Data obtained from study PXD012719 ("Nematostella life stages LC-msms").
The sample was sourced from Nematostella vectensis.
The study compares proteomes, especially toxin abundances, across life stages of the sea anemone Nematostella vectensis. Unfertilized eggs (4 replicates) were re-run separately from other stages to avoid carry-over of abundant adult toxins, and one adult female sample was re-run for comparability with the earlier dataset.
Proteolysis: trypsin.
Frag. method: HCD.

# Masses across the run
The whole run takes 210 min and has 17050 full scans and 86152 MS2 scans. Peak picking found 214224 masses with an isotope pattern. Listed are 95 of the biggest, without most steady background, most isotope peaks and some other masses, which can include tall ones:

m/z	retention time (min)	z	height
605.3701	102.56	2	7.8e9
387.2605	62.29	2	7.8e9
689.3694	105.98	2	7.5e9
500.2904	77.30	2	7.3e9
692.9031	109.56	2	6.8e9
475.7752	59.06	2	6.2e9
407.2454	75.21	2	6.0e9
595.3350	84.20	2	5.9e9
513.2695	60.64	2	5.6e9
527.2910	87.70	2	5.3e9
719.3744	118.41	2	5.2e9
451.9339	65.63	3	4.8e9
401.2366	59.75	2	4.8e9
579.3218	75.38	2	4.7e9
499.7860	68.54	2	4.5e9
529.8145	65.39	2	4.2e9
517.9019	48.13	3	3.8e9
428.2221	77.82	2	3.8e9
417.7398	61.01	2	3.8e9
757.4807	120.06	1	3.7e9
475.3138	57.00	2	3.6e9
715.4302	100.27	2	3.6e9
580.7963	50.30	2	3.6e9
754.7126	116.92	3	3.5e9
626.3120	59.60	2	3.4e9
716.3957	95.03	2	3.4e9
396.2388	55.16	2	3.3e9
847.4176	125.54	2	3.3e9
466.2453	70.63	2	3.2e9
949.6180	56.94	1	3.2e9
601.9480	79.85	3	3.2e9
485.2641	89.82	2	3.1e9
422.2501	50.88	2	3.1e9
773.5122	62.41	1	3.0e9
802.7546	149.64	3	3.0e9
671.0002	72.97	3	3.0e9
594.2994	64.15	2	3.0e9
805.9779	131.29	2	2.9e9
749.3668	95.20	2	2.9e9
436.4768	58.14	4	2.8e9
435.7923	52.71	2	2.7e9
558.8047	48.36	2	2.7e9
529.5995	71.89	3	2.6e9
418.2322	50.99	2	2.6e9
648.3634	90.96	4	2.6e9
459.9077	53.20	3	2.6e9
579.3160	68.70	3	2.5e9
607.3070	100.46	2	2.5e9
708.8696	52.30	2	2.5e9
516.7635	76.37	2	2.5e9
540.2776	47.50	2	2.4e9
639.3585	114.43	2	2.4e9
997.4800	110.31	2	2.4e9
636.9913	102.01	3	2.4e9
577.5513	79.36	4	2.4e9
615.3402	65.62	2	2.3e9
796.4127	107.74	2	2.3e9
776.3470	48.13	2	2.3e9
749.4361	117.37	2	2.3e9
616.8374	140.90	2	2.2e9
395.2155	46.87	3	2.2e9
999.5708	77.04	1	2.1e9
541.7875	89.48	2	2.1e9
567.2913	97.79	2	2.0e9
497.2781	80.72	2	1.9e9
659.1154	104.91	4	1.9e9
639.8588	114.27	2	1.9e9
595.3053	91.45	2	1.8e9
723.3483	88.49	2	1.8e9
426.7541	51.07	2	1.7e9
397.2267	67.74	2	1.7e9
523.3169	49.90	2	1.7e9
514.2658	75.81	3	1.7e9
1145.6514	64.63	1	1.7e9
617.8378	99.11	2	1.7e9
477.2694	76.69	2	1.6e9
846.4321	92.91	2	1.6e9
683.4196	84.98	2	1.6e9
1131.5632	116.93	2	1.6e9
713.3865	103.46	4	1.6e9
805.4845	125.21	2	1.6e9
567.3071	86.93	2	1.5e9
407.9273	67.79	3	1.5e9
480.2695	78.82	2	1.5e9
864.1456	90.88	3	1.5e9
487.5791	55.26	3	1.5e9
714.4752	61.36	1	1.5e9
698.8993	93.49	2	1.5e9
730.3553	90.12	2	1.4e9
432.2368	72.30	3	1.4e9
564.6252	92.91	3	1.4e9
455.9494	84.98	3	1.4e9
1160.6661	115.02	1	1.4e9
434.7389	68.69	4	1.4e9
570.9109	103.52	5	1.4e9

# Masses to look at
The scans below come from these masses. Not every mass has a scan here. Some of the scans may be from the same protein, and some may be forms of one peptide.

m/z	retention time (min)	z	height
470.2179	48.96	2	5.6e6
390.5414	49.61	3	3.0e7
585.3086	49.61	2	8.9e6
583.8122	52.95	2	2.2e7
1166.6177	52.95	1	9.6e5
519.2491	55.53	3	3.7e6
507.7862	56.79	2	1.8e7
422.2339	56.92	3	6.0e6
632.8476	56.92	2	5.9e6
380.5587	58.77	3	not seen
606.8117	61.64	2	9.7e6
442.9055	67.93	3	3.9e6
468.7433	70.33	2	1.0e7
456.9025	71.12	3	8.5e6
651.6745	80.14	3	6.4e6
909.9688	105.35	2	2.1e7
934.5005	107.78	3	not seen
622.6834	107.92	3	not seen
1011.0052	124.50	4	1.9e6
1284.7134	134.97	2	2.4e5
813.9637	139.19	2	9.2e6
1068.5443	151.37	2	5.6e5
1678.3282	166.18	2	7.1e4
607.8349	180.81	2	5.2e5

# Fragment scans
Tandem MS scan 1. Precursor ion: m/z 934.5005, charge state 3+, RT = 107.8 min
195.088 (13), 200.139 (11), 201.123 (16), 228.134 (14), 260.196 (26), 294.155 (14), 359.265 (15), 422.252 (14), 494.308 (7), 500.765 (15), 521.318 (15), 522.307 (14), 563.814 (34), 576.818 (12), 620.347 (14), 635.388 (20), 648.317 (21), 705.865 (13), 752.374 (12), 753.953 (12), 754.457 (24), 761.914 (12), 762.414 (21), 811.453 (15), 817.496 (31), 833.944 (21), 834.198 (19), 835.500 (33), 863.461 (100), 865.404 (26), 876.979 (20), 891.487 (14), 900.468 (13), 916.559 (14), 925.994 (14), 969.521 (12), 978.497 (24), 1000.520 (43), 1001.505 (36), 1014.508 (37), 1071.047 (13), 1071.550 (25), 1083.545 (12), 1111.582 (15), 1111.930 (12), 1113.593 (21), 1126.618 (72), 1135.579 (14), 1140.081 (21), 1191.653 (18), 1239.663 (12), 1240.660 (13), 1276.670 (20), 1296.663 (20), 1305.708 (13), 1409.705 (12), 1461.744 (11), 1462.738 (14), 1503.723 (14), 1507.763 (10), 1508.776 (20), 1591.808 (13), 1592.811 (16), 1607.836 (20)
Proposed peptides:
* VKGHVLAMSLMAVNAYIHPSILYDR as its M+3 isotope (65%)
* VKGHVLAMSLMAVN[Deamidated]AYIHPSILYDR as its M+2 isotope (20%)
What each peak is for the first candidate:
195.088 13 ?
200.139 11 ?
201.123 16 ?
228.134 14 ?
260.196 26 ?
294.155 14 internal-GHV
359.265 15 ?
422.252 14 b4+
494.308 7 ?
500.765 15 y8++
521.318 15 b5+
522.307 14 ?
563.814 34 ?
576.818 12 ?
620.347 14 ?
635.388 20 ?
648.317 21 ?
705.865 13 ?
752.374 12 ?
753.953 12 ?
754.457 24 ?
761.914 12 b15++
762.414 21 b15++ M+1
811.453 15 ?
817.496 31 ?
833.944 21 ?
834.198 19 ?
835.500 33 ?
863.461 100 y7+
865.404 26 ?
876.979 20 ?
891.487 14 ?
900.468 13 ?
916.559 14 ?
925.994 14 ?
969.521 12 ?
978.497 24 ?
1000.520 43 y8+
1001.505 36 ?
1014.508 37 ?
1071.047 13 ?
1071.550 25 ?
1083.545 12 ?
1111.582 15 ?
1111.930 12 ?
1113.593 21 y9+
1126.618 72 ?
1135.579 14 ?
1140.081 21 ?
1191.653 18 ?
1239.663 12 ?
1240.660 13 ?
1276.670 20 y10+
1296.663 20 ?
1305.708 13 ?
1409.705 12 ?
1461.744 11 y12+
1462.738 14 y12+ M+1
1503.723 14 ?
1507.763 10 ?
1508.776 20 ?
1591.808 13 ?
1592.811 16 ?
1607.836 20 ?

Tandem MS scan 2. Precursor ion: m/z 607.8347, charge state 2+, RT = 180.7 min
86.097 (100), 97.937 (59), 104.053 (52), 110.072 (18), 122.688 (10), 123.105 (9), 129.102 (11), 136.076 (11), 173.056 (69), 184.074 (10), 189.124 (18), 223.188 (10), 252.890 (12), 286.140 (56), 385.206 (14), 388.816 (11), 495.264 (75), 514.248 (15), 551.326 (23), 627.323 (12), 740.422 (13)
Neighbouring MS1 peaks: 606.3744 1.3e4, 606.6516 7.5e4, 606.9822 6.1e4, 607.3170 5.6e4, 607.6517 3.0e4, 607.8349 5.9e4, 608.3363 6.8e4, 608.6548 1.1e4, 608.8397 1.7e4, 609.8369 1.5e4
Proposed peptides:
* [Carbamyl]-ELVEIISGAAAV (90%)
What each peak is:
86.097 100 immonium L/I
97.937 59 ?
104.053 52 ?
110.072 18 ?
122.688 10 ?
123.105 9 ?
129.102 11 ?
136.076 11 ?
173.056 69 b1+
184.074 10 ?
189.124 18 y2+
223.188 10 ?
252.890 12 ?
286.140 56 b2+
385.206 14 b3+
388.816 11 ?
495.264 75 ?
514.248 15 b4+
551.326 23 ?
627.323 12 b5+
740.422 13 b6+

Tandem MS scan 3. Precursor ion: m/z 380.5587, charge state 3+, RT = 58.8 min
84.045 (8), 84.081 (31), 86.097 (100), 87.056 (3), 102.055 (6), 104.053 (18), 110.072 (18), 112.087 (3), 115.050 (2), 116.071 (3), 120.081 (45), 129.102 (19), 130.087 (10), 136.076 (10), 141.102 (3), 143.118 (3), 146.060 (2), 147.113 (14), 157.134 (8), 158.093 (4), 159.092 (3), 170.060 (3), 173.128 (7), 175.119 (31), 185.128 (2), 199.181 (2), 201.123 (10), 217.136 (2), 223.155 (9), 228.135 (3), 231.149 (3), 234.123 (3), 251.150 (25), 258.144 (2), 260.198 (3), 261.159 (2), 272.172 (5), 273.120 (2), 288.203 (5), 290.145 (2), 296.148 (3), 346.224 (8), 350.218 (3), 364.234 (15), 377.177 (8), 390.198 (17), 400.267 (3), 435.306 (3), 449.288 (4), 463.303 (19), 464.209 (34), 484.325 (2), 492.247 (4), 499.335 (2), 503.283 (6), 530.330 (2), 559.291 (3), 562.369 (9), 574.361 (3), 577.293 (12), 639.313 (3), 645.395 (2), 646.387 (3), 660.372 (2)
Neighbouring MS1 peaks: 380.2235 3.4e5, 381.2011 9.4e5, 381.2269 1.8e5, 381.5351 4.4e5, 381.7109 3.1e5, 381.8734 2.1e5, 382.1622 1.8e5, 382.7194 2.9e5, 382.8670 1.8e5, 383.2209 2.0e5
Proposed peptides:
* HLIVVLSSDR as its M+1 isotope (99%)
What each peak is:
84.045 8 ?
84.081 31 ?
86.097 100 immonium L/I
87.056 3 ?
102.055 6 ?
104.053 18 ?
110.072 18 immonium H
112.087 3 immonium R-NH3
115.050 2 ?
116.071 3 ?
120.081 45 ?
129.102 19 ?
130.087 10 ?
136.076 10 ?
141.102 3 ?
143.118 3 ?
146.060 2 ?
147.113 14 ?
157.134 8 ?
158.093 4 y1-NH3+
159.092 3 ?
170.060 3 ?
173.128 7 internal-LS-CO
175.119 31 y1+
185.128 2 ?
199.181 2 ?
201.123 10 internal-LS
217.136 2 ?
223.155 9 a2+
228.135 3 ?
231.149 3 ?
234.123 3 ?
251.150 25 b2+
258.144 2 ?
260.198 3 ?
261.159 2 ?
272.172 5 ?
273.120 2 y2-NH3+
288.203 5 ?
290.145 2 y2+
296.148 3 ?
346.224 8 b3-H2O+
350.218 3 ?
364.234 15 b3+
377.177 8 y3+
390.198 17 ?
400.267 3 ?
435.306 3 a4+
449.288 4 ?
463.303 19 b4+
464.209 34 y4+
484.325 2 ?
492.247 4 ?
499.335 2 ?
503.283 6 ?
530.330 2 ?
559.291 3 ?
562.369 9 b5+
574.361 3 ?
577.293 12 y5+
639.313 3 ?
645.395 2 ?
646.387 3 ?
660.372 2 ?

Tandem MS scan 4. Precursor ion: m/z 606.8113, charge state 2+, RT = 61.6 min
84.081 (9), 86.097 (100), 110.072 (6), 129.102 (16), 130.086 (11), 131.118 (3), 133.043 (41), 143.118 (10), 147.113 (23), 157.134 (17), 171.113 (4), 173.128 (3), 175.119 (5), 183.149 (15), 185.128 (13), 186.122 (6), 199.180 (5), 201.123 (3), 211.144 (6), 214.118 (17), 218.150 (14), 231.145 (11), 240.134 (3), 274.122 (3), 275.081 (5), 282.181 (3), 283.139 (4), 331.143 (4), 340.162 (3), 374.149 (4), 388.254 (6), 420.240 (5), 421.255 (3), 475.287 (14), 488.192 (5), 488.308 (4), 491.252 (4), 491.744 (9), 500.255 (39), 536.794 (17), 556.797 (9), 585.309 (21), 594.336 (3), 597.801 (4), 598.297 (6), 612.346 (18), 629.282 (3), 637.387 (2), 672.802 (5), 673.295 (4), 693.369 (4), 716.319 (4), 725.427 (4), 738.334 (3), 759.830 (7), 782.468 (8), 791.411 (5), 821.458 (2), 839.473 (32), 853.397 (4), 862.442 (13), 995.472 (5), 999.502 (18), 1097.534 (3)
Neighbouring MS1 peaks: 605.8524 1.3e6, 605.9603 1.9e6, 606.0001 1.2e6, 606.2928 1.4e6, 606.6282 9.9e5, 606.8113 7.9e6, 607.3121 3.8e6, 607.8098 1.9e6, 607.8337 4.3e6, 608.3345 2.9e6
Proposed peptides:
* [Carbamyl]-GLC[Carbamidomethyl]GGIHSGLAK (85%)
* something else (15%)
What each peak is:
84.081 9 immonium K-NH3
86.097 100 immonium L/I
110.072 6 immonium H
129.102 16 y1-H2O+
130.086 11 y1-NH3+
131.118 3 ?
133.043 41 immonium C(cam)
143.118 10 internal-GI-CO
147.113 23 y1+
157.134 17 internal-LA-CO
171.113 4 internal-GI
173.128 3 ?
175.119 5 ?
183.149 15 ?
185.128 13 internal-LA
186.122 6 a2+
199.180 5 ?
201.123 3 y2-NH3+
211.144 6 ?
214.118 17 b2+
218.150 14 y2+
231.145 11 ?
240.134 3 ?
274.122 3 internal-LC[Carbamidomethyl]
275.081 5 internal-C[Carbamidomethyl]GG
282.181 3 ?
283.139 4 ?
331.143 4 internal-LC[Carbamidomethyl]G
340.162 3 ?
374.149 4 b3+
388.254 6 y4+
420.240 5 y9++
421.255 3 ?
475.287 14 y5+
488.192 5 b5+
488.308 4 ?
491.252 4 y10-H2O++
491.744 9 y10-NH3++
500.255 39 y10++
536.794 17 ?
556.797 9 y11++
585.309 21 ?
594.336 3 y6-H2O+
597.801 4 prec-H2O++
598.297 6 prec-NH3++
612.346 18 y6+
629.282 3 ?
637.387 2 ?
672.802 5 ?
673.295 4 ?
693.369 4 ?
716.319 4 ?
725.427 4 y7+
738.334 3 b7+
759.830 7 ?
782.468 8 ?
791.411 5 ?
821.458 2 y9-H2O+
839.473 32 y9+
853.397 4 ?
862.442 13 ?
995.472 5 b10+
999.502 18 y10+
1097.534 3 ?

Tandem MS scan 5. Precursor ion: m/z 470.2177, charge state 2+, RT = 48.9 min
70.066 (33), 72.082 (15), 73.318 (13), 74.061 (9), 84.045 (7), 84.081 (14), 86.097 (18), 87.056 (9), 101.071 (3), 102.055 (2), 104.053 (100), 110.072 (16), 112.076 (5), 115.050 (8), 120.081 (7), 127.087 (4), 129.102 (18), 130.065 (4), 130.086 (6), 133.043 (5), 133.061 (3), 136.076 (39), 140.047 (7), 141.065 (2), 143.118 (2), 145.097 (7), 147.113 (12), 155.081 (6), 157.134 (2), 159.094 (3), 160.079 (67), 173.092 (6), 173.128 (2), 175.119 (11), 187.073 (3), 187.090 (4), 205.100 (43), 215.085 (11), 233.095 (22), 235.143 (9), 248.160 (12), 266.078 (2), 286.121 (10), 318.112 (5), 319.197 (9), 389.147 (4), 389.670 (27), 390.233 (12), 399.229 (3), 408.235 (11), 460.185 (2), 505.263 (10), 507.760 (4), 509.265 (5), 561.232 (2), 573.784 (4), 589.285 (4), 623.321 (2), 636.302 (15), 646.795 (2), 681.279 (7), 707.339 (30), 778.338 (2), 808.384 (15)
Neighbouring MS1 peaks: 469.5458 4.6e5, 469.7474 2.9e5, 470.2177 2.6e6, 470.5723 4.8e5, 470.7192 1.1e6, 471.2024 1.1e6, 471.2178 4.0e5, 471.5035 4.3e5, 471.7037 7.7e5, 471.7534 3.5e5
Proposed peptides:
* MTAMDAATK (99%)
What each peak is:
70.066 33 ?
72.082 15 ?
73.318 13 ?
74.061 9 immonium T
84.045 7 ?
84.081 14 immonium K-NH3
86.097 18 ?
87.056 9 ?
101.071 3 ?
102.055 2 ?
104.053 100 immonium M
110.072 16 ?
112.076 5 ?
115.050 8 ?
120.081 7 ?
127.087 4 ?
129.102 18 y1-H2O+
130.065 4 ?
130.086 6 y1-NH3+
133.043 5 ?
133.061 3 ?
136.076 39 ?
140.047 7 ?
141.065 2 ?
143.118 2 ?
145.097 7 internal-TA-CO
147.113 12 y1+
155.081 6 internal-TA-H2O
157.134 2 ?
159.094 3 ?
160.079 67 ?
173.092 6 internal-TA
173.128 2 ?
175.119 11 ?
187.073 3 internal-DA
187.090 4 ?
205.100 43 a2+
215.085 11 b2-H2O+
233.095 22 b2+
235.143 9 ?
248.160 12 y2+
266.078 2 ?
286.121 10 b3-H2O+
318.112 5 internal-AMD
319.197 9 y3+
389.147 4 internal-AMDA
389.670 27 ?
390.233 12 y4+
399.229 3 ?
408.235 11 ?
460.185 2 ?
505.263 10 y5+
507.760 4 ?
509.265 5 ?
561.232 2 ?
573.784 4 ?
589.285 4 ?
623.321 2 ?
636.302 15 y6+
646.795 2 ?
681.279 7 ?
707.339 30 y7+
778.338 2 ?
808.384 15 y8+

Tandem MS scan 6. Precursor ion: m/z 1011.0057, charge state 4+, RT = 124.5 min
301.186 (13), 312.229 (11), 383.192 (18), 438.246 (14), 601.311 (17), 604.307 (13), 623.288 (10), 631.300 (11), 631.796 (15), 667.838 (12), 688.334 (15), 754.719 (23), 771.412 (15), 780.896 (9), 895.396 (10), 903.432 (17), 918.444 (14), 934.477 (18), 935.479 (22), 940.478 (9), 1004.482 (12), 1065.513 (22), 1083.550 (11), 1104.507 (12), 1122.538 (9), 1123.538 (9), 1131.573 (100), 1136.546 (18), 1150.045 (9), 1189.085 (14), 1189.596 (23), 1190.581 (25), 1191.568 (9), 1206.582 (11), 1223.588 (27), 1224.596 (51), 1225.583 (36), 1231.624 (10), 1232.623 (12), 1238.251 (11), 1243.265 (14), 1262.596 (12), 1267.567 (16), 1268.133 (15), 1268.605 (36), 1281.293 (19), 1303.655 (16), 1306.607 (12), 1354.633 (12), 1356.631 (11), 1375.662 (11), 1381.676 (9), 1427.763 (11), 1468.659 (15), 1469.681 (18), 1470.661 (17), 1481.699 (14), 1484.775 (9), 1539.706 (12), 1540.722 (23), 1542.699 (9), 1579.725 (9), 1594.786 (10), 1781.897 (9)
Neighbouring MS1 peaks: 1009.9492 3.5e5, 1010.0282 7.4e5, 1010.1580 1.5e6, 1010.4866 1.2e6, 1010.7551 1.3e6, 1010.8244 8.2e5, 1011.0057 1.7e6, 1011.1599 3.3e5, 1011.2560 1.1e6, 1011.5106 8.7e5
Proposed peptides:
* VVIC[Carbamidomethyl]GGGNGAHALAGVASADPGIDVSVLTLYADEADRWNK as its M+2 isotope (80%)
* VVIC[Carbamidomethyl]GGGN[Deamidated]GAHALAGVASADPGIDVSVLTLYADEADRWNK as its M+1 isotope (10%)
What each peak is for the first candidate:
301.186 13 ?
312.229 11 b3+
383.192 18 internal-DPGI
438.246 14 ?
601.311 17 ?
604.307 13 ?
623.288 10 ?
631.300 11 ?
631.796 15 ?
667.838 12 b15++
688.334 15 ?
754.719 23 y20+++
771.412 15 ?
780.896 9 ?
895.396 10 ?
903.432 17 ?
918.444 14 y7+
934.477 18 ?
935.479 22 ?
940.478 9 y16++
1004.482 12 b11-H2O+
1065.513 22 ?
1083.550 11 ?
1104.507 12 y9+
1122.538 9 ?
1123.538 9 ?
1131.573 100 y20++
1136.546 18 ?
1150.045 9 ?
1189.085 14 y21++
1189.596 23 b13-NH3+
1190.581 25 ?
1191.568 9 ?
1206.582 11 ?
1223.588 27 ?
1224.596 51 y22++
1225.583 36 ?
1231.624 10 ?
1232.623 12 ?
1238.251 11 ?
1243.265 14 y37+++
1262.596 12 ?
1267.567 16 y10+
1268.133 15 y23++
1268.605 36 ?
1281.293 19 ?
1303.655 16 y24++
1306.607 12 ?
1354.633 12 ?
1356.631 11 ?
1375.662 11 ?
1381.676 9 y26++
1427.763 11 ?
1468.659 15 ?
1469.681 18 ?
1470.661 17 ?
1481.699 14 y12+
1484.775 9 ?
1539.706 12 ?
1540.722 23 ?
1542.699 9 ?
1579.725 9 ?
1594.786 10 y13+
1781.897 9 ?

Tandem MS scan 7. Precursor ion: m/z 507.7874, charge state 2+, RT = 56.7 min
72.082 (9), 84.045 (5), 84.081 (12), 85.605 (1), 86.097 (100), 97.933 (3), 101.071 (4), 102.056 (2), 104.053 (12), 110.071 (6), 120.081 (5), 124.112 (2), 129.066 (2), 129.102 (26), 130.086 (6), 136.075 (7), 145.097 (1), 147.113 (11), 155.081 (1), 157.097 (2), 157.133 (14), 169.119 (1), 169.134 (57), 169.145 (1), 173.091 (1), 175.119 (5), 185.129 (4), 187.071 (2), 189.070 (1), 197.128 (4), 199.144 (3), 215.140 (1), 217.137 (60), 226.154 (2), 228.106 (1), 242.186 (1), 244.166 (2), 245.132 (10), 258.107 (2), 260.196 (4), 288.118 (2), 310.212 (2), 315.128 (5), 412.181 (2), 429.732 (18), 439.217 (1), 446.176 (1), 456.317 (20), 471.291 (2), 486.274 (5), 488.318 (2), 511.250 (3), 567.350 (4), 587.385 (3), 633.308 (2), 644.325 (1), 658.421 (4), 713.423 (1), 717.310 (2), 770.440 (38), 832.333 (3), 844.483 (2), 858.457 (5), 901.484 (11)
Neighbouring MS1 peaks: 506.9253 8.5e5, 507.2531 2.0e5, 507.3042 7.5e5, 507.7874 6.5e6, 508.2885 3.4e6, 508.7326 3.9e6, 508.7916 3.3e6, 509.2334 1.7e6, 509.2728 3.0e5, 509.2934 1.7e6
Proposed peptides:
* IMGEQPVLK (99%)
What each peak is:
72.082 9 immonium V
84.045 5 immonium E-H2O
84.081 12 immonium K-NH3
85.605 1 ?
86.097 100 immonium L/I
97.933 3 ?
101.071 4 immonium Q
102.056 2 immonium E
104.053 12 immonium M
110.071 6 ?
120.081 5 ?
124.112 2 ?
129.066 2 ?
129.102 26 y1-H2O+
130.086 6 y1-NH3+
136.075 7 ?
145.097 1 ?
147.113 11 y1+
155.081 1 ?
157.097 2 ?
157.133 14 ?
169.119 1 ?
169.134 57 internal-PV-CO
169.145 1 ?
173.091 1 ?
175.119 5 ?
185.129 4 ?
187.071 2 internal-GE
189.070 1 internal-MG
197.128 4 internal-PV
199.144 3 ?
215.140 1 ?
217.137 60 a2+
226.154 2 ?
228.106 1 ?
242.186 1 y2-H2O+
244.166 2 ?
245.132 10 b2+
258.107 2 internal-EQ
260.196 4 y2+
288.118 2 ?
310.212 2 internal-PVL
315.128 5 internal-GEQ
412.181 2 internal-GEQP
429.732 18 ?
439.217 1 ?
446.176 1 ?
456.317 20 y4+
471.291 2 ?
486.274 5 ?
488.318 2 ?
511.250 3 ?
567.350 4 y5-NH3+
587.385 3 ?
633.308 2 ?
644.325 1 ?
658.421 4 ?
713.423 1 y6+
717.310 2 ?
770.440 38 y7+
832.333 3 ?
844.483 2 ?
858.457 5 ?
901.484 11 y8+

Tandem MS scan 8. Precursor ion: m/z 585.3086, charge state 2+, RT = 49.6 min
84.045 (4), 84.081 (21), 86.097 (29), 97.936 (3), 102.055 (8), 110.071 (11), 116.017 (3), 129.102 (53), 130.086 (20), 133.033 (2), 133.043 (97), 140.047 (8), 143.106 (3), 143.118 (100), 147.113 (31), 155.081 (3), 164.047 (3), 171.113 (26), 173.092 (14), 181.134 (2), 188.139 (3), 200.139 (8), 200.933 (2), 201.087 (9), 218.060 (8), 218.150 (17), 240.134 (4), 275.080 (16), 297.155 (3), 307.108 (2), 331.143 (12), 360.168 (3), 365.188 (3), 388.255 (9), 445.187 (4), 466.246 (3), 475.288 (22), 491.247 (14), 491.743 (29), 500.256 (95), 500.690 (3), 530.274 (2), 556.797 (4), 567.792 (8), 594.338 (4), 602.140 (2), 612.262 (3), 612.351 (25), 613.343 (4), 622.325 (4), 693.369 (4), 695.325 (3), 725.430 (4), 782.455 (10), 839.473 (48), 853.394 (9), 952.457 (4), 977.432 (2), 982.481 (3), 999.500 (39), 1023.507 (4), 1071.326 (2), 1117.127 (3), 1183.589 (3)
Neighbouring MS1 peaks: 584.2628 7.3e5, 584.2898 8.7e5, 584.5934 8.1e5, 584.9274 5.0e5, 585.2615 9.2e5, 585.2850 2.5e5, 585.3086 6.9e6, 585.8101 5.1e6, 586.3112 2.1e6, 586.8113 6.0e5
Relative to scan 4, the neutral mass is about 43.01 Da lighter. Recurring here: scan 4's y4+, y5+, y6+, y7+, y9+, y10+, y10++ and y11++. Shifted by that mass: scan 4's b2+ to 171.11, b3+ to 331.14, b5+ to 445.19, b7+ to 695.33.
Proposed peptides:
* GLC[Carbamidomethyl]GGIHSGLAK (99%)
What each peak is:
84.045 4 ?
84.081 21 immonium K-NH3
86.097 29 immonium L/I
97.936 3 ?
102.055 8 ?
110.071 11 immonium H
116.017 3 ?
129.102 53 y1-H2O+
130.086 20 y1-NH3+
133.033 2 ?
133.043 97 immonium C(cam)
140.047 8 ?
143.106 3 ?
143.118 100 a2+
147.113 31 y1+
155.081 3 ?
164.047 3 ?
171.113 26 b2+
173.092 14 ?
181.134 2 ?
188.139 3 ?
200.139 8 y2-H2O+
200.933 2 ?
201.087 9 ?
218.060 8 internal-C[Carbamidomethyl]G
218.150 17 y2+
240.134 4 ?
275.080 16 internal-C[Carbamidomethyl]GG
297.155 3 ?
307.108 2 ?
331.143 12 b3+
360.168 3 ?
365.188 3 ?
388.255 9 y4+
445.187 4 b5+
466.246 3 ?
475.288 22 y5+
491.247 14 y10-H2O++
491.743 29 y10-NH3++
500.256 95 y10++
500.690 3 ?
530.274 2 ?
556.797 4 y11++
567.792 8 ?
594.338 4 y6-H2O+
602.140 2 ?
612.262 3 ?
612.351 25 y6+
613.343 4 ?
622.325 4 ?
693.369 4 ?
695.325 3 b7+
725.430 4 y7+
782.455 10 y8+
839.473 48 y9+
853.394 9 ?
952.457 4 ?
977.432 2 ?
982.481 3 y10-NH3+
999.500 39 y10+
1023.507 4 b11+
1071.326 2 ?
1117.127 3 ?
1183.589 3 ?

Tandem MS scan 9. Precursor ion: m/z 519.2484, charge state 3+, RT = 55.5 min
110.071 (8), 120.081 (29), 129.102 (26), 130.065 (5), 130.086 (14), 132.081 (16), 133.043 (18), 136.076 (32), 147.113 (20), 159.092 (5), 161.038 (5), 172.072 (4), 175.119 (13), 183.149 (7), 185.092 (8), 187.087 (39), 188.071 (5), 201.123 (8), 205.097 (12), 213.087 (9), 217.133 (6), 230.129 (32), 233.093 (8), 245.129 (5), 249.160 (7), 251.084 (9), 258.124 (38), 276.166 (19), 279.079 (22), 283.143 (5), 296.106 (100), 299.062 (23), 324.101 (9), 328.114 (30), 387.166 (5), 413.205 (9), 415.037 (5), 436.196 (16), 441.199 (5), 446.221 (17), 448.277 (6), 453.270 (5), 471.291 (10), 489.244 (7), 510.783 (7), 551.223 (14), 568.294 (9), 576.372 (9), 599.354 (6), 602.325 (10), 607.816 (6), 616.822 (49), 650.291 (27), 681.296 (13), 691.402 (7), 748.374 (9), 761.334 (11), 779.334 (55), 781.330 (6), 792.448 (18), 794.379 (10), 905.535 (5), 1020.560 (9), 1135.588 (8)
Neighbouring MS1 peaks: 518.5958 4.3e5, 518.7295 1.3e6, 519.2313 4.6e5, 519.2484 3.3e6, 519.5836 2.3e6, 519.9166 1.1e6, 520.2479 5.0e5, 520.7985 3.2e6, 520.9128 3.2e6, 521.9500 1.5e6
Proposed peptides:
* C[Carbamidomethyl]YPDDITDKSTLK (99%)
What each peak is:
110.071 8 ?
120.081 29 ?
129.102 26 y1-H2O+
130.065 5 ?
130.086 14 y1-NH3+
132.081 16 ?
133.043 18 a1+
136.076 32 immonium Y
147.113 20 y1+
159.092 5 ?
161.038 5 ?
172.072 4 ?
175.119 13 ?
183.149 7 ?
185.092 8 ?
187.087 39 ?
188.071 5 ?
201.123 8 ?
205.097 12 ?
213.087 9 ?
217.133 6 ?
230.129 32 ?
233.093 8 ?
245.129 5 ?
249.160 7 ?
251.084 9 ?
258.124 38 ?
276.166 19 ?
279.079 22 ?
283.143 5 ?
296.106 100 a2+
299.062 23 ?
324.101 9 b2+
328.114 30 internal-PDD
387.166 5 ?
413.205 9 ?
415.037 5 ?
436.196 16 ?
441.199 5 internal-PDDI
446.221 17 ?
448.277 6 y4+
453.270 5 y8++
471.291 10 ?
489.244 7 ?
510.783 7 y9++
551.223 14 ?
568.294 9 y10++
576.372 9 y5+
599.354 6 ?
602.325 10 ?
607.816 6 y11-H2O++
616.822 49 y11++
650.291 27 ?
681.296 13 ?
691.402 7 y6+
748.374 9 ?
761.334 11 ?
779.334 55 ?
781.330 6 ?
792.448 18 y7+
794.379 10 ?
905.535 5 y8+
1020.560 9 y9+
1135.588 8 y10+

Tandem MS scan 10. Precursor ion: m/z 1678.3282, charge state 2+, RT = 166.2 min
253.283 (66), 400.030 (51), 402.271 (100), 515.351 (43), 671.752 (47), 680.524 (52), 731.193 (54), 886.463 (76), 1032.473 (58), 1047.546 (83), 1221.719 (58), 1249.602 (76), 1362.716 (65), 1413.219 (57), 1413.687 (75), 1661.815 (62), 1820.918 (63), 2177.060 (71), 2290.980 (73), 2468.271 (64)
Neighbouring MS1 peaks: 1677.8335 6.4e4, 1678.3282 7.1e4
Proposed peptides:
* SLQEAPLFYQGATQSAADLLSDMSNEALAIAK as its M+2 isotope (60%)
* SLQEAPLFYQ[Deamidated]GATQSAADLLSDMSNEALAIAK as its M+1 isotope (25%)
* SLQEAPLFYQGATQ[Deamidated]SAADLLSDMSNEALAIAK as its M+1 isotope (5%)
What each peak is for the first candidate:
253.283 66 ?
400.030 51 ?
402.271 100 y4+
515.351 43 y5+
671.752 47 ?
680.524 52 ?
731.193 54 ?
886.463 76 b8+
1032.473 58 ?
1047.546 83 y10+
1221.719 58 ?
1249.602 76 y12+
1362.716 65 y13+
1413.219 57 y27++
1413.687 75 ?
1661.815 62 y16+
1820.918 63 ?
2177.060 71 y22+
2290.980 73 ?
2468.271 64 ?

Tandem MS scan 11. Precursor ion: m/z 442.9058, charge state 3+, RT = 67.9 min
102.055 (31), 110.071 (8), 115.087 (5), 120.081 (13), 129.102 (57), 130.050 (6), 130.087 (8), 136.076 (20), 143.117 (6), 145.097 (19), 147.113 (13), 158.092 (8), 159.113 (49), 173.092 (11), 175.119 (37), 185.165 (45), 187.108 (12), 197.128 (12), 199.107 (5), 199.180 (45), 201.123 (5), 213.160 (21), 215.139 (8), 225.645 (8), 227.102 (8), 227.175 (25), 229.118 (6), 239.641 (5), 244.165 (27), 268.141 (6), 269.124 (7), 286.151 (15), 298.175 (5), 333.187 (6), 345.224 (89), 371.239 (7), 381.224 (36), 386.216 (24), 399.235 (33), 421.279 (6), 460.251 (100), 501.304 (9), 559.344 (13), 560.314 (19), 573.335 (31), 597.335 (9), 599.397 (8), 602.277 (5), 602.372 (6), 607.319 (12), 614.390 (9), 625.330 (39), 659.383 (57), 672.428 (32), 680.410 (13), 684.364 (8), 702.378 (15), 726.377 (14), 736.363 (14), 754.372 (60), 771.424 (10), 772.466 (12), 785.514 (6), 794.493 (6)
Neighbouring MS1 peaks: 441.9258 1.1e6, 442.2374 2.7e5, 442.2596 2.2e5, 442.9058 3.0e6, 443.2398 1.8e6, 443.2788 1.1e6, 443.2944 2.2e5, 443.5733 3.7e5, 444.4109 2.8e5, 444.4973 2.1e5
Proposed peptides:
* ERLPEEIDGLR (99%)
What each peak is:
102.055 31 a1+
110.071 8 ?
115.087 5 ?
120.081 13 ?
129.102 57 ?
130.050 6 ?
130.087 8 ?
136.076 20 ?
143.117 6 ?
145.097 19 ?
147.113 13 ?
158.092 8 y1-NH3+
159.113 49 ?
173.092 11 ?
175.119 37 y1+
185.165 45 ?
187.108 12 ?
197.128 12 ?
199.107 5 internal-PE-CO
199.180 45 ?
201.123 5 internal-ID-CO
213.160 21 ?
215.139 8 ?
225.645 8 ?
227.102 8 internal-PE
227.175 25 ?
229.118 6 internal-ID
239.641 5 b4-H2O++
244.165 27 ?
268.141 6 b2-H2O+
269.124 7 b2-NH3+
286.151 15 b2+
298.175 5 ?
333.187 6 ?
345.224 89 y3+
371.239 7 a3+
381.224 36 b3-H2O+
386.216 24 ?
399.235 33 b3+
421.279 6 ?
460.251 100 y4+
501.304 9 ?
559.344 13 ?
560.314 19 ?
573.335 31 y5+
597.335 9 a5+
599.397 8 ?
602.277 5 ?
602.372 6 ?
607.319 12 b5-H2O+
614.390 9 ?
625.330 39 b5+
659.383 57 ?
672.428 32 ?
680.410 13 ?
684.364 8 y6-H2O+
702.378 15 y6+
726.377 14 a6+
736.363 14 b6-H2O+
754.372 60 b6+
771.424 10 ?
772.466 12 ?
785.514 6 ?
794.493 6 ?

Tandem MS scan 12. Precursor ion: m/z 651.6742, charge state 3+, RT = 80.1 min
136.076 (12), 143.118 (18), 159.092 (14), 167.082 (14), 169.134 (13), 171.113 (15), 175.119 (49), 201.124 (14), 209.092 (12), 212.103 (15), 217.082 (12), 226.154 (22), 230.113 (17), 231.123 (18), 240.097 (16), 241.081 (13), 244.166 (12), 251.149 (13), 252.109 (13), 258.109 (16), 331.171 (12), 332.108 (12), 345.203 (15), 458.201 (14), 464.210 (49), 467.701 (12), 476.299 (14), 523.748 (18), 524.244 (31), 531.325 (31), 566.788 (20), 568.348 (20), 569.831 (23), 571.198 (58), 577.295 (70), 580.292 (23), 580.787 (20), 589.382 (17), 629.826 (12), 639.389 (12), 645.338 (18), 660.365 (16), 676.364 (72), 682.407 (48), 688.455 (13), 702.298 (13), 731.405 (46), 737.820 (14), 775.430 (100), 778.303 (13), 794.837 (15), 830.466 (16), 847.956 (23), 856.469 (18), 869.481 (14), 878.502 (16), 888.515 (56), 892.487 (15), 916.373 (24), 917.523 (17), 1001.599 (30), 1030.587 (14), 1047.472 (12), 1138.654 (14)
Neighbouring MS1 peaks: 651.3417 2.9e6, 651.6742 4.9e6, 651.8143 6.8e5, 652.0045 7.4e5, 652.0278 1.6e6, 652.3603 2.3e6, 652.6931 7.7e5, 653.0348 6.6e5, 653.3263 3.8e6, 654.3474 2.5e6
Proposed peptides:
* QESEDPKHLIVVLSSDR as its M+1 isotope (99%)
What each peak is:
136.076 12 ?
143.118 18 ?
159.092 14 ?
167.082 14 ?
169.134 13 ?
171.113 15 ?
175.119 49 y1+
201.124 14 internal-LS
209.092 12 ?
212.103 15 ?
217.082 12 internal-ES
226.154 22 internal-PK
230.113 17 a2+
231.123 18 ?
240.097 16 b2-H2O+
241.081 13 b2-NH3+
244.166 12 ?
251.149 13 internal-HL
252.109 13 ?
258.109 16 b2+
331.171 12 ?
332.108 12 internal-SED
345.203 15 ?
458.201 14 ?
464.210 49 y4+
467.701 12 b8-NH3++
476.299 14 internal-PKHL
523.748 18 b9-H2O++
524.244 31 b9-NH3++
531.325 31 ?
566.788 20 ?
568.348 20 ?
569.831 23 y10++
571.198 58 b5-H2O+
577.295 70 y5+
580.292 23 b10-H2O++
580.787 20 b10-NH3++
589.382 17 internal-PKHLI
629.826 12 b11-H2O++
639.389 12 ?
645.338 18 prec-H2O+++
660.365 16 ?
676.364 72 y6+
682.407 48 y12++
688.455 13 internal-PKHLIV
702.298 13 ?
731.405 46 y13-NH3++
737.820 14 ?
775.430 100 y7+
778.303 13 ?
794.837 15 ?
830.466 16 ?
847.956 23 y15++
856.469 18 ?
869.481 14 ?
878.502 16 ?
888.515 56 y8+
892.487 15 ?
916.373 24 ?
917.523 17 ?
1001.599 30 y9+
1030.587 14 ?
1047.472 12 b9-NH3+
1138.654 14 y10+

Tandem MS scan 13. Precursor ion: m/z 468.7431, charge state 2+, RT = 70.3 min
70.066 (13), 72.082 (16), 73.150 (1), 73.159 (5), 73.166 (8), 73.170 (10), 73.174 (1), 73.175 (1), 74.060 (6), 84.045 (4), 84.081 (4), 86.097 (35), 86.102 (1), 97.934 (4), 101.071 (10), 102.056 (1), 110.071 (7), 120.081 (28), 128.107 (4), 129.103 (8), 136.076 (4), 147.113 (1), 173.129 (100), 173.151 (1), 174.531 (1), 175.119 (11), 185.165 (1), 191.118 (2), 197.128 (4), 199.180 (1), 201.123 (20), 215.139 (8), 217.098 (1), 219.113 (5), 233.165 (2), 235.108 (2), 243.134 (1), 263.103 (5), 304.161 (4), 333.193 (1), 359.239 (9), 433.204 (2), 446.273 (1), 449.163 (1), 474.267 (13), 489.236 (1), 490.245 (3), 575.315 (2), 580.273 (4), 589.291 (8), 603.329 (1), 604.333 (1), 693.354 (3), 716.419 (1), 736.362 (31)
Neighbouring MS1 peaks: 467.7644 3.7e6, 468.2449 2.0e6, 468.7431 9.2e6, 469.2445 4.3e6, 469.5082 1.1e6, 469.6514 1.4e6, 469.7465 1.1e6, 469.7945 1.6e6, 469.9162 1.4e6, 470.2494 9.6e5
Proposed peptides:
* TVFDDAIR (98%)
What each peak is:
70.066 13 ?
72.082 16 immonium V
73.150 1 ?
73.159 5 ?
73.166 8 ?
73.170 10 ?
73.174 1 ?
73.175 1 ?
74.060 6 a1+
84.045 4 ?
84.081 4 ?
86.097 35 immonium L/I
86.102 1 ?
97.934 4 ?
101.071 10 ?
102.056 1 ?
110.071 7 ?
120.081 28 immonium F
128.107 4 ?
129.103 8 ?
136.076 4 ?
147.113 1 ?
173.129 100 a2+
173.151 1 ?
174.531 1 ?
175.119 11 y1+
185.165 1 ?
191.118 2 ?
197.128 4 ?
199.180 1 ?
201.123 20 b2+
215.139 8 ?
217.098 1 ?
219.113 5 ?
233.165 2 ?
235.108 2 internal-FD-CO
243.134 1 ?
263.103 5 internal-FD
304.161 4 ?
333.193 1 ?
359.239 9 y3+
433.204 2 ?
446.273 1 ?
449.163 1 internal-FDDA
474.267 13 y4+
489.236 1 ?
490.245 3 ?
575.315 2 ?
580.273 4 ?
589.291 8 y5+
603.329 1 ?
604.333 1 ?
693.354 3 ?
716.419 1 ?
736.362 31 y6+

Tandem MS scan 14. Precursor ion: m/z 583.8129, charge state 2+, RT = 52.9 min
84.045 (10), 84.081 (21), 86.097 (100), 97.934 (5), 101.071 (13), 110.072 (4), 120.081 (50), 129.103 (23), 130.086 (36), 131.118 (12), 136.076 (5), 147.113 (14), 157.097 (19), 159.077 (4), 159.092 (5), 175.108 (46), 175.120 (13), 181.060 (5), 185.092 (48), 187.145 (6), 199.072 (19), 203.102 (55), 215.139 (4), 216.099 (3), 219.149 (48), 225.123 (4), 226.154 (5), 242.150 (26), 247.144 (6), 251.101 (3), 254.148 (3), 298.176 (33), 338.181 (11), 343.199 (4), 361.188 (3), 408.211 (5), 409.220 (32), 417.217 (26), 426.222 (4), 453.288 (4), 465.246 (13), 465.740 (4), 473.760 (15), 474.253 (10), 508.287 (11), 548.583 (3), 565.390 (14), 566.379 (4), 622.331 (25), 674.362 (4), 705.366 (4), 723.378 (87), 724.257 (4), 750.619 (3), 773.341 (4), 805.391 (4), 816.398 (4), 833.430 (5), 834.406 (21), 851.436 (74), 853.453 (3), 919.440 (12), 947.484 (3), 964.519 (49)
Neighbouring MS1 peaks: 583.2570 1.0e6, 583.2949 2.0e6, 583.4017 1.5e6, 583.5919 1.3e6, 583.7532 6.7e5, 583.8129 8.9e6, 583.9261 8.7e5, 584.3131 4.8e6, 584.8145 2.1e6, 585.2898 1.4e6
Proposed peptides:
* TTLQTNVAYR (99%)
What each peak is:
84.045 10 immonium Q-NH3
84.081 21 ?
86.097 100 immonium L/I
97.934 5 ?
101.071 13 immonium Q
110.072 4 ?
120.081 50 ?
129.103 23 ?
130.086 36 ?
131.118 12 ?
136.076 5 immonium Y
147.113 14 ?
157.097 19 ?
159.077 4 ?
159.092 5 ?
175.108 46 a2+
175.120 13 y1+
181.060 5 ?
185.092 48 b2-H2O+
187.145 6 internal-TL-CO
199.072 19 ?
203.102 55 b2+
215.139 4 internal-TL
216.099 3 internal-TN
219.149 48 ?
225.123 4 ?
226.154 5 ?
242.150 26 internal-LQ
247.144 6 ?
251.101 3 ?
254.148 3 ?
298.176 33 b3-H2O+
338.181 11 y2+
343.199 4 internal-TLQ
361.188 3 ?
408.211 5 ?
409.220 32 y3+
417.217 26 y7-H2O++
426.222 4 y7++
453.288 4 ?
465.246 13 ?
465.740 4 ?
473.760 15 y8-H2O++
474.253 10 y8-NH3++
508.287 11 y4+
548.583 3 ?
565.390 14 ?
566.379 4 ?
622.331 25 y5+
674.362 4 ?
705.366 4 y6-H2O+
723.378 87 y6+
724.257 4 ?
750.619 3 ?
773.341 4 ?
805.391 4 ?
816.398 4 ?
833.430 5 y7-H2O+
834.406 21 y7-NH3+
851.436 74 y7+
853.453 3 ?
919.440 12 ?
947.484 3 ?
964.519 49 y8+

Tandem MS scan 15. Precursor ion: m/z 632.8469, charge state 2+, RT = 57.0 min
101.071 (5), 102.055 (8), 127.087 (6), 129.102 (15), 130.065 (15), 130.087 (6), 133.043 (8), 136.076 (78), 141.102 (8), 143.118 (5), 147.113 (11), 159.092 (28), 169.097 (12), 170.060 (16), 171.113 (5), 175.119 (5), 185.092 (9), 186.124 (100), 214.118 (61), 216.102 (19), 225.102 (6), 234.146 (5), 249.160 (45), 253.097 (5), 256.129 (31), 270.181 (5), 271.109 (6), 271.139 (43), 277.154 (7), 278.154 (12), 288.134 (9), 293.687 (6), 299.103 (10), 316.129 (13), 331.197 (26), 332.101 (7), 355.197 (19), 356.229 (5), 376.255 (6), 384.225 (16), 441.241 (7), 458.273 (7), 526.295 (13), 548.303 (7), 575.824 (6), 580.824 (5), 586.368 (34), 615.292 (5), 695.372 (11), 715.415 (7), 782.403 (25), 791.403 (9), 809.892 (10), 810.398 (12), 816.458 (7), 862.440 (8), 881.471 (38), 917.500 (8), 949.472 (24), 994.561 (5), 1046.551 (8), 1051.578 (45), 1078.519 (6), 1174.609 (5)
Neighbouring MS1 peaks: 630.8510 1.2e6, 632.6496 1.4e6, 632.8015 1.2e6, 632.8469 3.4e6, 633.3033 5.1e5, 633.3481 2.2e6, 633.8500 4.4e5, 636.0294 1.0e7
Proposed peptides:
* NVGIVSFGDKTK (99%)
What each peak is:
101.071 5 ?
102.055 8 ?
127.087 6 ?
129.102 15 y1-H2O+
130.065 15 ?
130.087 6 y1-NH3+
133.043 8 ?
136.076 78 ?
141.102 8 ?
143.118 5 ?
147.113 11 y1+
159.092 28 ?
169.097 12 ?
170.060 16 ?
171.113 5 ?
175.119 5 ?
185.092 9 ?
186.124 100 a2+
214.118 61 b2+
216.102 19 ?
225.102 6 ?
234.146 5 ?
249.160 45 ?
253.097 5 ?
256.129 31 ?
270.181 5 internal-VGI
271.109 6 ?
271.139 43 b3+
277.154 7 ?
278.154 12 ?
288.134 9 ?
293.687 6 ?
299.103 10 ?
316.129 13 ?
331.197 26 ?
332.101 7 ?
355.197 19 ?
356.229 5 a4+
376.255 6 y3+
384.225 16 b4+
441.241 7 y8++
458.273 7 ?
526.295 13 y10++
548.303 7 y5+
575.824 6 y11++
580.824 5 ?
586.368 34 ?
615.292 5 ?
695.372 11 y6+
715.415 7 ?
782.403 25 y7+
791.403 9 ?
809.892 10 ?
810.398 12 ?
816.458 7 ?
862.440 8 ?
881.471 38 y8+
917.500 8 ?
949.472 24 ?
994.561 5 y9+
1046.551 8 ?
1051.578 45 y10+
1078.519 6 ?
1174.609 5 ?

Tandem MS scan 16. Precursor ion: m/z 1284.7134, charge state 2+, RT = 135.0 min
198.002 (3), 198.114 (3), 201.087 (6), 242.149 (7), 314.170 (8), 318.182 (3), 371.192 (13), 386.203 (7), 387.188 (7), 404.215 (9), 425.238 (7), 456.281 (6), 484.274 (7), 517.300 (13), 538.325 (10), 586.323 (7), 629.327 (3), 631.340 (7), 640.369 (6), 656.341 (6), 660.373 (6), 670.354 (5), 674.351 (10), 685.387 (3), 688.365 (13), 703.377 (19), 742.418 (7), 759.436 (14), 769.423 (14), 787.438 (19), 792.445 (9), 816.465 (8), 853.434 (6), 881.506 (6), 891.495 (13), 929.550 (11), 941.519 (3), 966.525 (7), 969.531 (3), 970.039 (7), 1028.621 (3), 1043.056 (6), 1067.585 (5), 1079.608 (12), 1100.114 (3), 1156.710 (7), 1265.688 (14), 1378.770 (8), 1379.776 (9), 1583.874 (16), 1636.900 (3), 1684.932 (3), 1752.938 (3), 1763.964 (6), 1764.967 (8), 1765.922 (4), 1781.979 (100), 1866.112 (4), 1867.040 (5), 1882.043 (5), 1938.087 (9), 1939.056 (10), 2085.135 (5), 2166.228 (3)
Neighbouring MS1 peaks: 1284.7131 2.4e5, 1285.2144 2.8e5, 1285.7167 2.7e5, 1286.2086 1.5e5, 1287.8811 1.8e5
Proposed peptides:
* GLAELFGVPTPQSDKVLLWIQEK (99%)
What each peak is:
198.002 3 ?
198.114 3 ?
201.087 6 internal-AE
242.149 7 b3+
314.170 8 internal-LAE
318.182 3 internal-LFG
371.192 13 b4+
386.203 7 y3-H2O+
387.188 7 y3-NH3+
404.215 9 y3+
425.238 7 ?
456.281 6 a5+
484.274 7 b5+
517.300 13 y4+
538.325 10 ?
586.323 7 ?
629.327 3 ?
631.340 7 b6+
640.369 6 ?
656.341 6 ?
660.373 6 a7+
670.354 5 b7-H2O+
674.351 10 ?
685.387 3 ?
688.365 13 b7+
703.377 19 y5+
742.418 7 ?
759.436 14 a8+
769.423 14 b8-H2O+
787.438 19 b8+
792.445 9 y13++
816.465 8 y6+
853.434 6 ?
881.506 6 ?
891.495 13 y15++
929.550 11 y7+
941.519 3 ?
966.525 7 ?
969.531 3 y17++
970.039 7 y17++ M+1
1028.621 3 y8+
1043.056 6 y18++
1067.585 5 ?
1079.608 12 ?
1100.114 3 ?
1156.710 7 y9+
1265.688 14 ?
1378.770 8 ?
1379.776 9 ?
1583.874 16 y13+
1636.900 3 ?
1684.932 3 y14+
1752.938 3 b17+
1763.964 6 y15-H2O+
1764.967 8 y15-NH3+
1765.922 4 ?
1781.979 100 y15+
1866.112 4 ?
1867.040 5 ?
1882.043 5 ?
1938.087 9 y17+
1939.056 10 ?
2085.135 5 y18+
2166.228 3 ?

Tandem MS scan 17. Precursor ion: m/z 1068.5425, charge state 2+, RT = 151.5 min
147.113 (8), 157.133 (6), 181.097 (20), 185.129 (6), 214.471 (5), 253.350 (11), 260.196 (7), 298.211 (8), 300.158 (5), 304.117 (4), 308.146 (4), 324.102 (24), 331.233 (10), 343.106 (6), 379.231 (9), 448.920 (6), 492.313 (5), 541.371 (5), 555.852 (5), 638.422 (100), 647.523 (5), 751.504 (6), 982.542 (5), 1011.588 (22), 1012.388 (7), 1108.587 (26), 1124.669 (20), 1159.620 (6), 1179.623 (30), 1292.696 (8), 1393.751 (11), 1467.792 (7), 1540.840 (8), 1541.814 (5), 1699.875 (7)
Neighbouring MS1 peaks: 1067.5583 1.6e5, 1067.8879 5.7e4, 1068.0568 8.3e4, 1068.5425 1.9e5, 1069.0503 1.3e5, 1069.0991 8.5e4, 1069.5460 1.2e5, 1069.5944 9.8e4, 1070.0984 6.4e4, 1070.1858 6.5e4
Proposed peptides:
* YC[Carbamidomethyl]LTMDDLLMELPPIAIK (99%)
What each peak is:
147.113 8 y1+
157.133 6 internal-IA-CO
181.097 20 ?
185.129 6 internal-IA
214.471 5 ?
253.350 11 ?
260.196 7 y2+
298.211 8 internal-IAI
300.158 5 ?
304.117 4 ?
308.146 4 ?
324.102 24 b2+
331.233 10 y3+
343.106 6 ?
379.231 9 internal-PPIA
448.920 6 ?
492.313 5 internal-PPIAI
541.371 5 y5+
555.852 5 ?
638.422 100 y6+
647.523 5 ?
751.504 6 y7+
982.542 5 ?
1011.588 22 y9+
1012.388 7 ?
1108.587 26 ?
1124.669 20 y10+
1159.620 6 ?
1179.623 30 ?
1292.696 8 ?
1393.751 11 ?
1467.792 7 y13+
1540.840 8 ?
1541.814 5 ?
1699.875 7 y15+

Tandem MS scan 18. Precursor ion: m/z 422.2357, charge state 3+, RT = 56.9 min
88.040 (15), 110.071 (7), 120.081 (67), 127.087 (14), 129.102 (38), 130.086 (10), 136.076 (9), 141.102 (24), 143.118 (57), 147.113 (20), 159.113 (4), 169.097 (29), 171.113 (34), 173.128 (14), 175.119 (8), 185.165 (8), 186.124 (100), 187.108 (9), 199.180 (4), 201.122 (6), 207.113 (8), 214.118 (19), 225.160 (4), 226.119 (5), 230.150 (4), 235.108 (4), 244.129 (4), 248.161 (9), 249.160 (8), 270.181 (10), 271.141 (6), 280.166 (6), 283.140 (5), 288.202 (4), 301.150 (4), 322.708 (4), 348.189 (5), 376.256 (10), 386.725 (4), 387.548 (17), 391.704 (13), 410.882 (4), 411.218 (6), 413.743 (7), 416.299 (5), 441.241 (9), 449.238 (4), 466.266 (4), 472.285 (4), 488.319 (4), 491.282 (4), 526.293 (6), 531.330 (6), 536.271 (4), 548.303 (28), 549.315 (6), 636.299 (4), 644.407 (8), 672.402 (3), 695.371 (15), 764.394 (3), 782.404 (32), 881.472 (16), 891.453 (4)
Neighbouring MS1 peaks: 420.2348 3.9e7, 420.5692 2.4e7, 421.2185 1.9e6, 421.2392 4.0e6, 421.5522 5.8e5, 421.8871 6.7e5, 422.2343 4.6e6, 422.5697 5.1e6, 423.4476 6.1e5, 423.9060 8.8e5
The same neutral mass as scan 15, at another charge and at about the same time. The peaks in common include that scan's y1+, y3+, y5+, y6+, y7+, y8+, y8++ and y10++.
Proposed peptides:
* NVGIVSFGDKTK (99%)
What each peak is:
88.040 15 immonium D
110.071 7 ?
120.081 67 immonium F
127.087 14 ?
129.102 38 y1-H2O+
130.086 10 y1-NH3+
136.076 9 ?
141.102 24 ?
143.118 57 internal-GI-CO
147.113 20 y1+
159.113 4 internal-VS-CO
169.097 29 internal-VS-H2O
171.113 34 internal-GI
173.128 14 ?
175.119 8 ?
185.165 8 ?
186.124 100 a2+
187.108 9 internal-VS
199.180 4 ?
201.122 6 ?
207.113 8 internal-SF-CO
214.118 19 b2+
225.160 4 ?
226.119 5 ?
230.150 4 y2-H2O+
235.108 4 internal-SF
244.129 4 internal-DK
248.161 9 y2+
249.160 8 ?
270.181 10 internal-VGI
271.141 6 b3+
280.166 6 ?
283.140 5 ?
288.202 4 ?
301.150 4 internal-GDK
322.708 4 ?
348.189 5 y6++
376.256 10 y3+
386.725 4 ?
387.548 17 ?
391.704 13 y7++
410.882 4 ?
411.218 6 ?
413.743 7 ?
416.299 5 ?
441.241 9 y8++
449.238 4 ?
466.266 4 b5-NH3+
472.285 4 ?
488.319 4 ?
491.282 4 y4+
526.293 6 y10++
531.330 6 ?
536.271 4 ?
548.303 28 y5+
549.315 6 ?
636.299 4 ?
644.407 8 ?
672.402 3 ?
695.371 15 y6+
764.394 3 y7-H2O+
782.404 32 y7+
881.472 16 y8+
891.453 4 ?

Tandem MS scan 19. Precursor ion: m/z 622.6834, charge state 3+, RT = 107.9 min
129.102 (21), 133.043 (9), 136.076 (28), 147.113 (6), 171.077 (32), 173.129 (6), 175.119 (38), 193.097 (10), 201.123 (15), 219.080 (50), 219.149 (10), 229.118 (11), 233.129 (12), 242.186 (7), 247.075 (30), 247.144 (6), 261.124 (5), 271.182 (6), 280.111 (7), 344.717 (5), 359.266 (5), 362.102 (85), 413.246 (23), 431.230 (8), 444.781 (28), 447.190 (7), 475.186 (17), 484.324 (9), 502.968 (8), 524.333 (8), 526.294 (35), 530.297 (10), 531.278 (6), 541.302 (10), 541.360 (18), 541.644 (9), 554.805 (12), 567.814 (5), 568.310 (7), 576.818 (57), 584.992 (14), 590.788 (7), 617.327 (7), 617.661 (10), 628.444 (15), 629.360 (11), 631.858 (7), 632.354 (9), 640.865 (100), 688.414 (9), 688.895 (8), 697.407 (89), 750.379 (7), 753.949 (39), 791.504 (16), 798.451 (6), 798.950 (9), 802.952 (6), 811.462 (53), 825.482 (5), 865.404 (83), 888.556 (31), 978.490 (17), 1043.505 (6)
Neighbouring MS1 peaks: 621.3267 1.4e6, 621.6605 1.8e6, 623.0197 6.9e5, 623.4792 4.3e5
Proposed peptides:
* SRYTLEDIPYGLVVIK (90%)
What each peak is:
129.102 21 y1-H2O+
133.043 9 ?
136.076 28 immonium Y
147.113 6 y1+
171.077 32 ?
173.129 6 ?
175.119 38 ?
193.097 10 ?
201.123 15 ?
219.080 50 ?
219.149 10 ?
229.118 11 ?
233.129 12 ?
242.186 7 y2-H2O+
247.075 30 ?
247.144 6 ?
261.124 5 ?
271.182 6 ?
280.111 7 ?
344.717 5 ?
359.266 5 y3+
362.102 85 ?
413.246 23 ?
431.230 8 ?
444.781 28 y8++
447.190 7 ?
475.186 17 ?
484.324 9 ?
502.968 8 ?
524.333 8 ?
526.294 35 ?
530.297 10 ?
531.278 6 ?
541.302 10 ?
541.360 18 ?
541.644 9 y14+++
554.805 12 ?
567.814 5 ?
568.310 7 ?
576.818 57 ?
584.992 14 ?
590.788 7 ?
617.327 7 ?
617.661 10 ?
628.444 15 y6+
629.360 11 ?
631.858 7 ?
632.354 9 ?
640.865 100 ?
688.414 9 ?
688.895 8 ?
697.407 89 ?
750.379 7 b6+
753.949 39 ?
791.504 16 y7+
798.451 6 ?
798.950 9 ?
802.952 6 y14-H2O++
811.462 53 ?
825.482 5 ?
865.404 83 b7+
888.556 31 y8+
978.490 17 b8+
1043.505 6 ?

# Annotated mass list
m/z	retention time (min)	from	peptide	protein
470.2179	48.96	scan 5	MTAMDAATK	ATP synthase subunit gamma (A7RNI6)
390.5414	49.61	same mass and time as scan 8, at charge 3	GLC[Carbamidomethyl]GGIHSGLAK	ATP synthase subunit gamma (A7RNI6)
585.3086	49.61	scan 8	GLC[Carbamidomethyl]GGIHSGLAK	ATP synthase subunit gamma (A7RNI6)
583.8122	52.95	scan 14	TTLQTNVAYR	Opine dehydrogenase domain-containing protein (A7RLH1)
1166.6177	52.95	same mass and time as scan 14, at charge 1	TTLQTNVAYR	Opine dehydrogenase domain-containing protein (A7RLH1)
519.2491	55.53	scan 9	C[Carbamidomethyl]YPDDITDKSTLK	Opine dehydrogenase domain-containing protein (A7RLH1)
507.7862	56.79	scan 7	IMGEQPVLK	Opine dehydrogenase domain-containing protein (A7RLH1)
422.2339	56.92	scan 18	NVGIVSFGDKTK	ATP synthase subunit gamma (A7RNI6)
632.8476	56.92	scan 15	NVGIVSFGDKTK	ATP synthase subunit gamma (A7RNI6)
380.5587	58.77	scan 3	HLIVVLSSDR as its M+1 isotope	ATP synthase subunit gamma (A7RNI6)
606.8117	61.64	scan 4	[Carbamyl]-GLC[Carbamidomethyl]GGIHSGLAK	ATP synthase subunit gamma (A7RNI6)
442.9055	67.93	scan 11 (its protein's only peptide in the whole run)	ERLPEEIDGLR	v1g178517 (rests on one peptide)
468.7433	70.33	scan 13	TVFDDAIR	Ras-related C3 botulinum toxin substrate 1 (A7SMN7)
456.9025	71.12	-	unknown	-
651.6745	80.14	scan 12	QESEDPKHLIVVLSSDR as its M+1 isotope	ATP synthase subunit gamma (A7RNI6)
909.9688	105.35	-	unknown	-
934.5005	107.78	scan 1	VKGHVLAMSLMAVNAYIHPSILYDR as its M+3 isotope (uncertain)	Opine dehydrogenase domain-containing protein (A7RLH1)
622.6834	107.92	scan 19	SRYTLEDIPYGLVVIK	Opine dehydrogenase domain-containing protein (A7RLH1)
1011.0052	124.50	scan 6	VVIC[Carbamidomethyl]GGGNGAHALAGVASADPGIDVSVLTLYADEADRWNK as its M+2 isotope (uncertain)	Opine dehydrogenase domain-containing protein (A7RLH1)
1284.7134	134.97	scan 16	GLAELFGVPTPQSDKVLLWIQEK	Opine dehydrogenase domain-containing protein (A7RLH1)
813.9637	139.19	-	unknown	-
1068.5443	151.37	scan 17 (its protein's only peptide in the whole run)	YC[Carbamidomethyl]LTMDDLLMELPPIAIK	phosphatidylinositol-3,5-bisphosphate 3-phosphatase (A7SNP0) (rests on one peptide)
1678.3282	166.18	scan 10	SLQEAPLFYQGATQSAADLLSDMSNEALAIAK as its M+2 isotope (uncertain)	Opine dehydrogenase domain-containing protein (A7RLH1)
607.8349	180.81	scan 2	[Carbamyl]-ELVEIISGAAAV	ATP synthase subunit gamma (A7RNI6)

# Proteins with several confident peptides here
- Scans 1, 6, 7, 9, 10, 14, 16 and 19: 8 peptides of Opine dehydrogenase domain-containing protein (NEMVEDRAFT_v1g179381, A7RLH1). These scans cover residues 7-46, 191-224, 232-263, 287-309 and 328-366 of its 402 residues.
- Scans 2, 3, 4, 5, 8, 12, 15 and 18: 6 peptides of ATP synthase subunit gamma (NEMVEDRAFT_v1g239595, A7RNI6). These scans cover residues 82-110, 123-134, 252-260 and 284-295 of its 295 residues.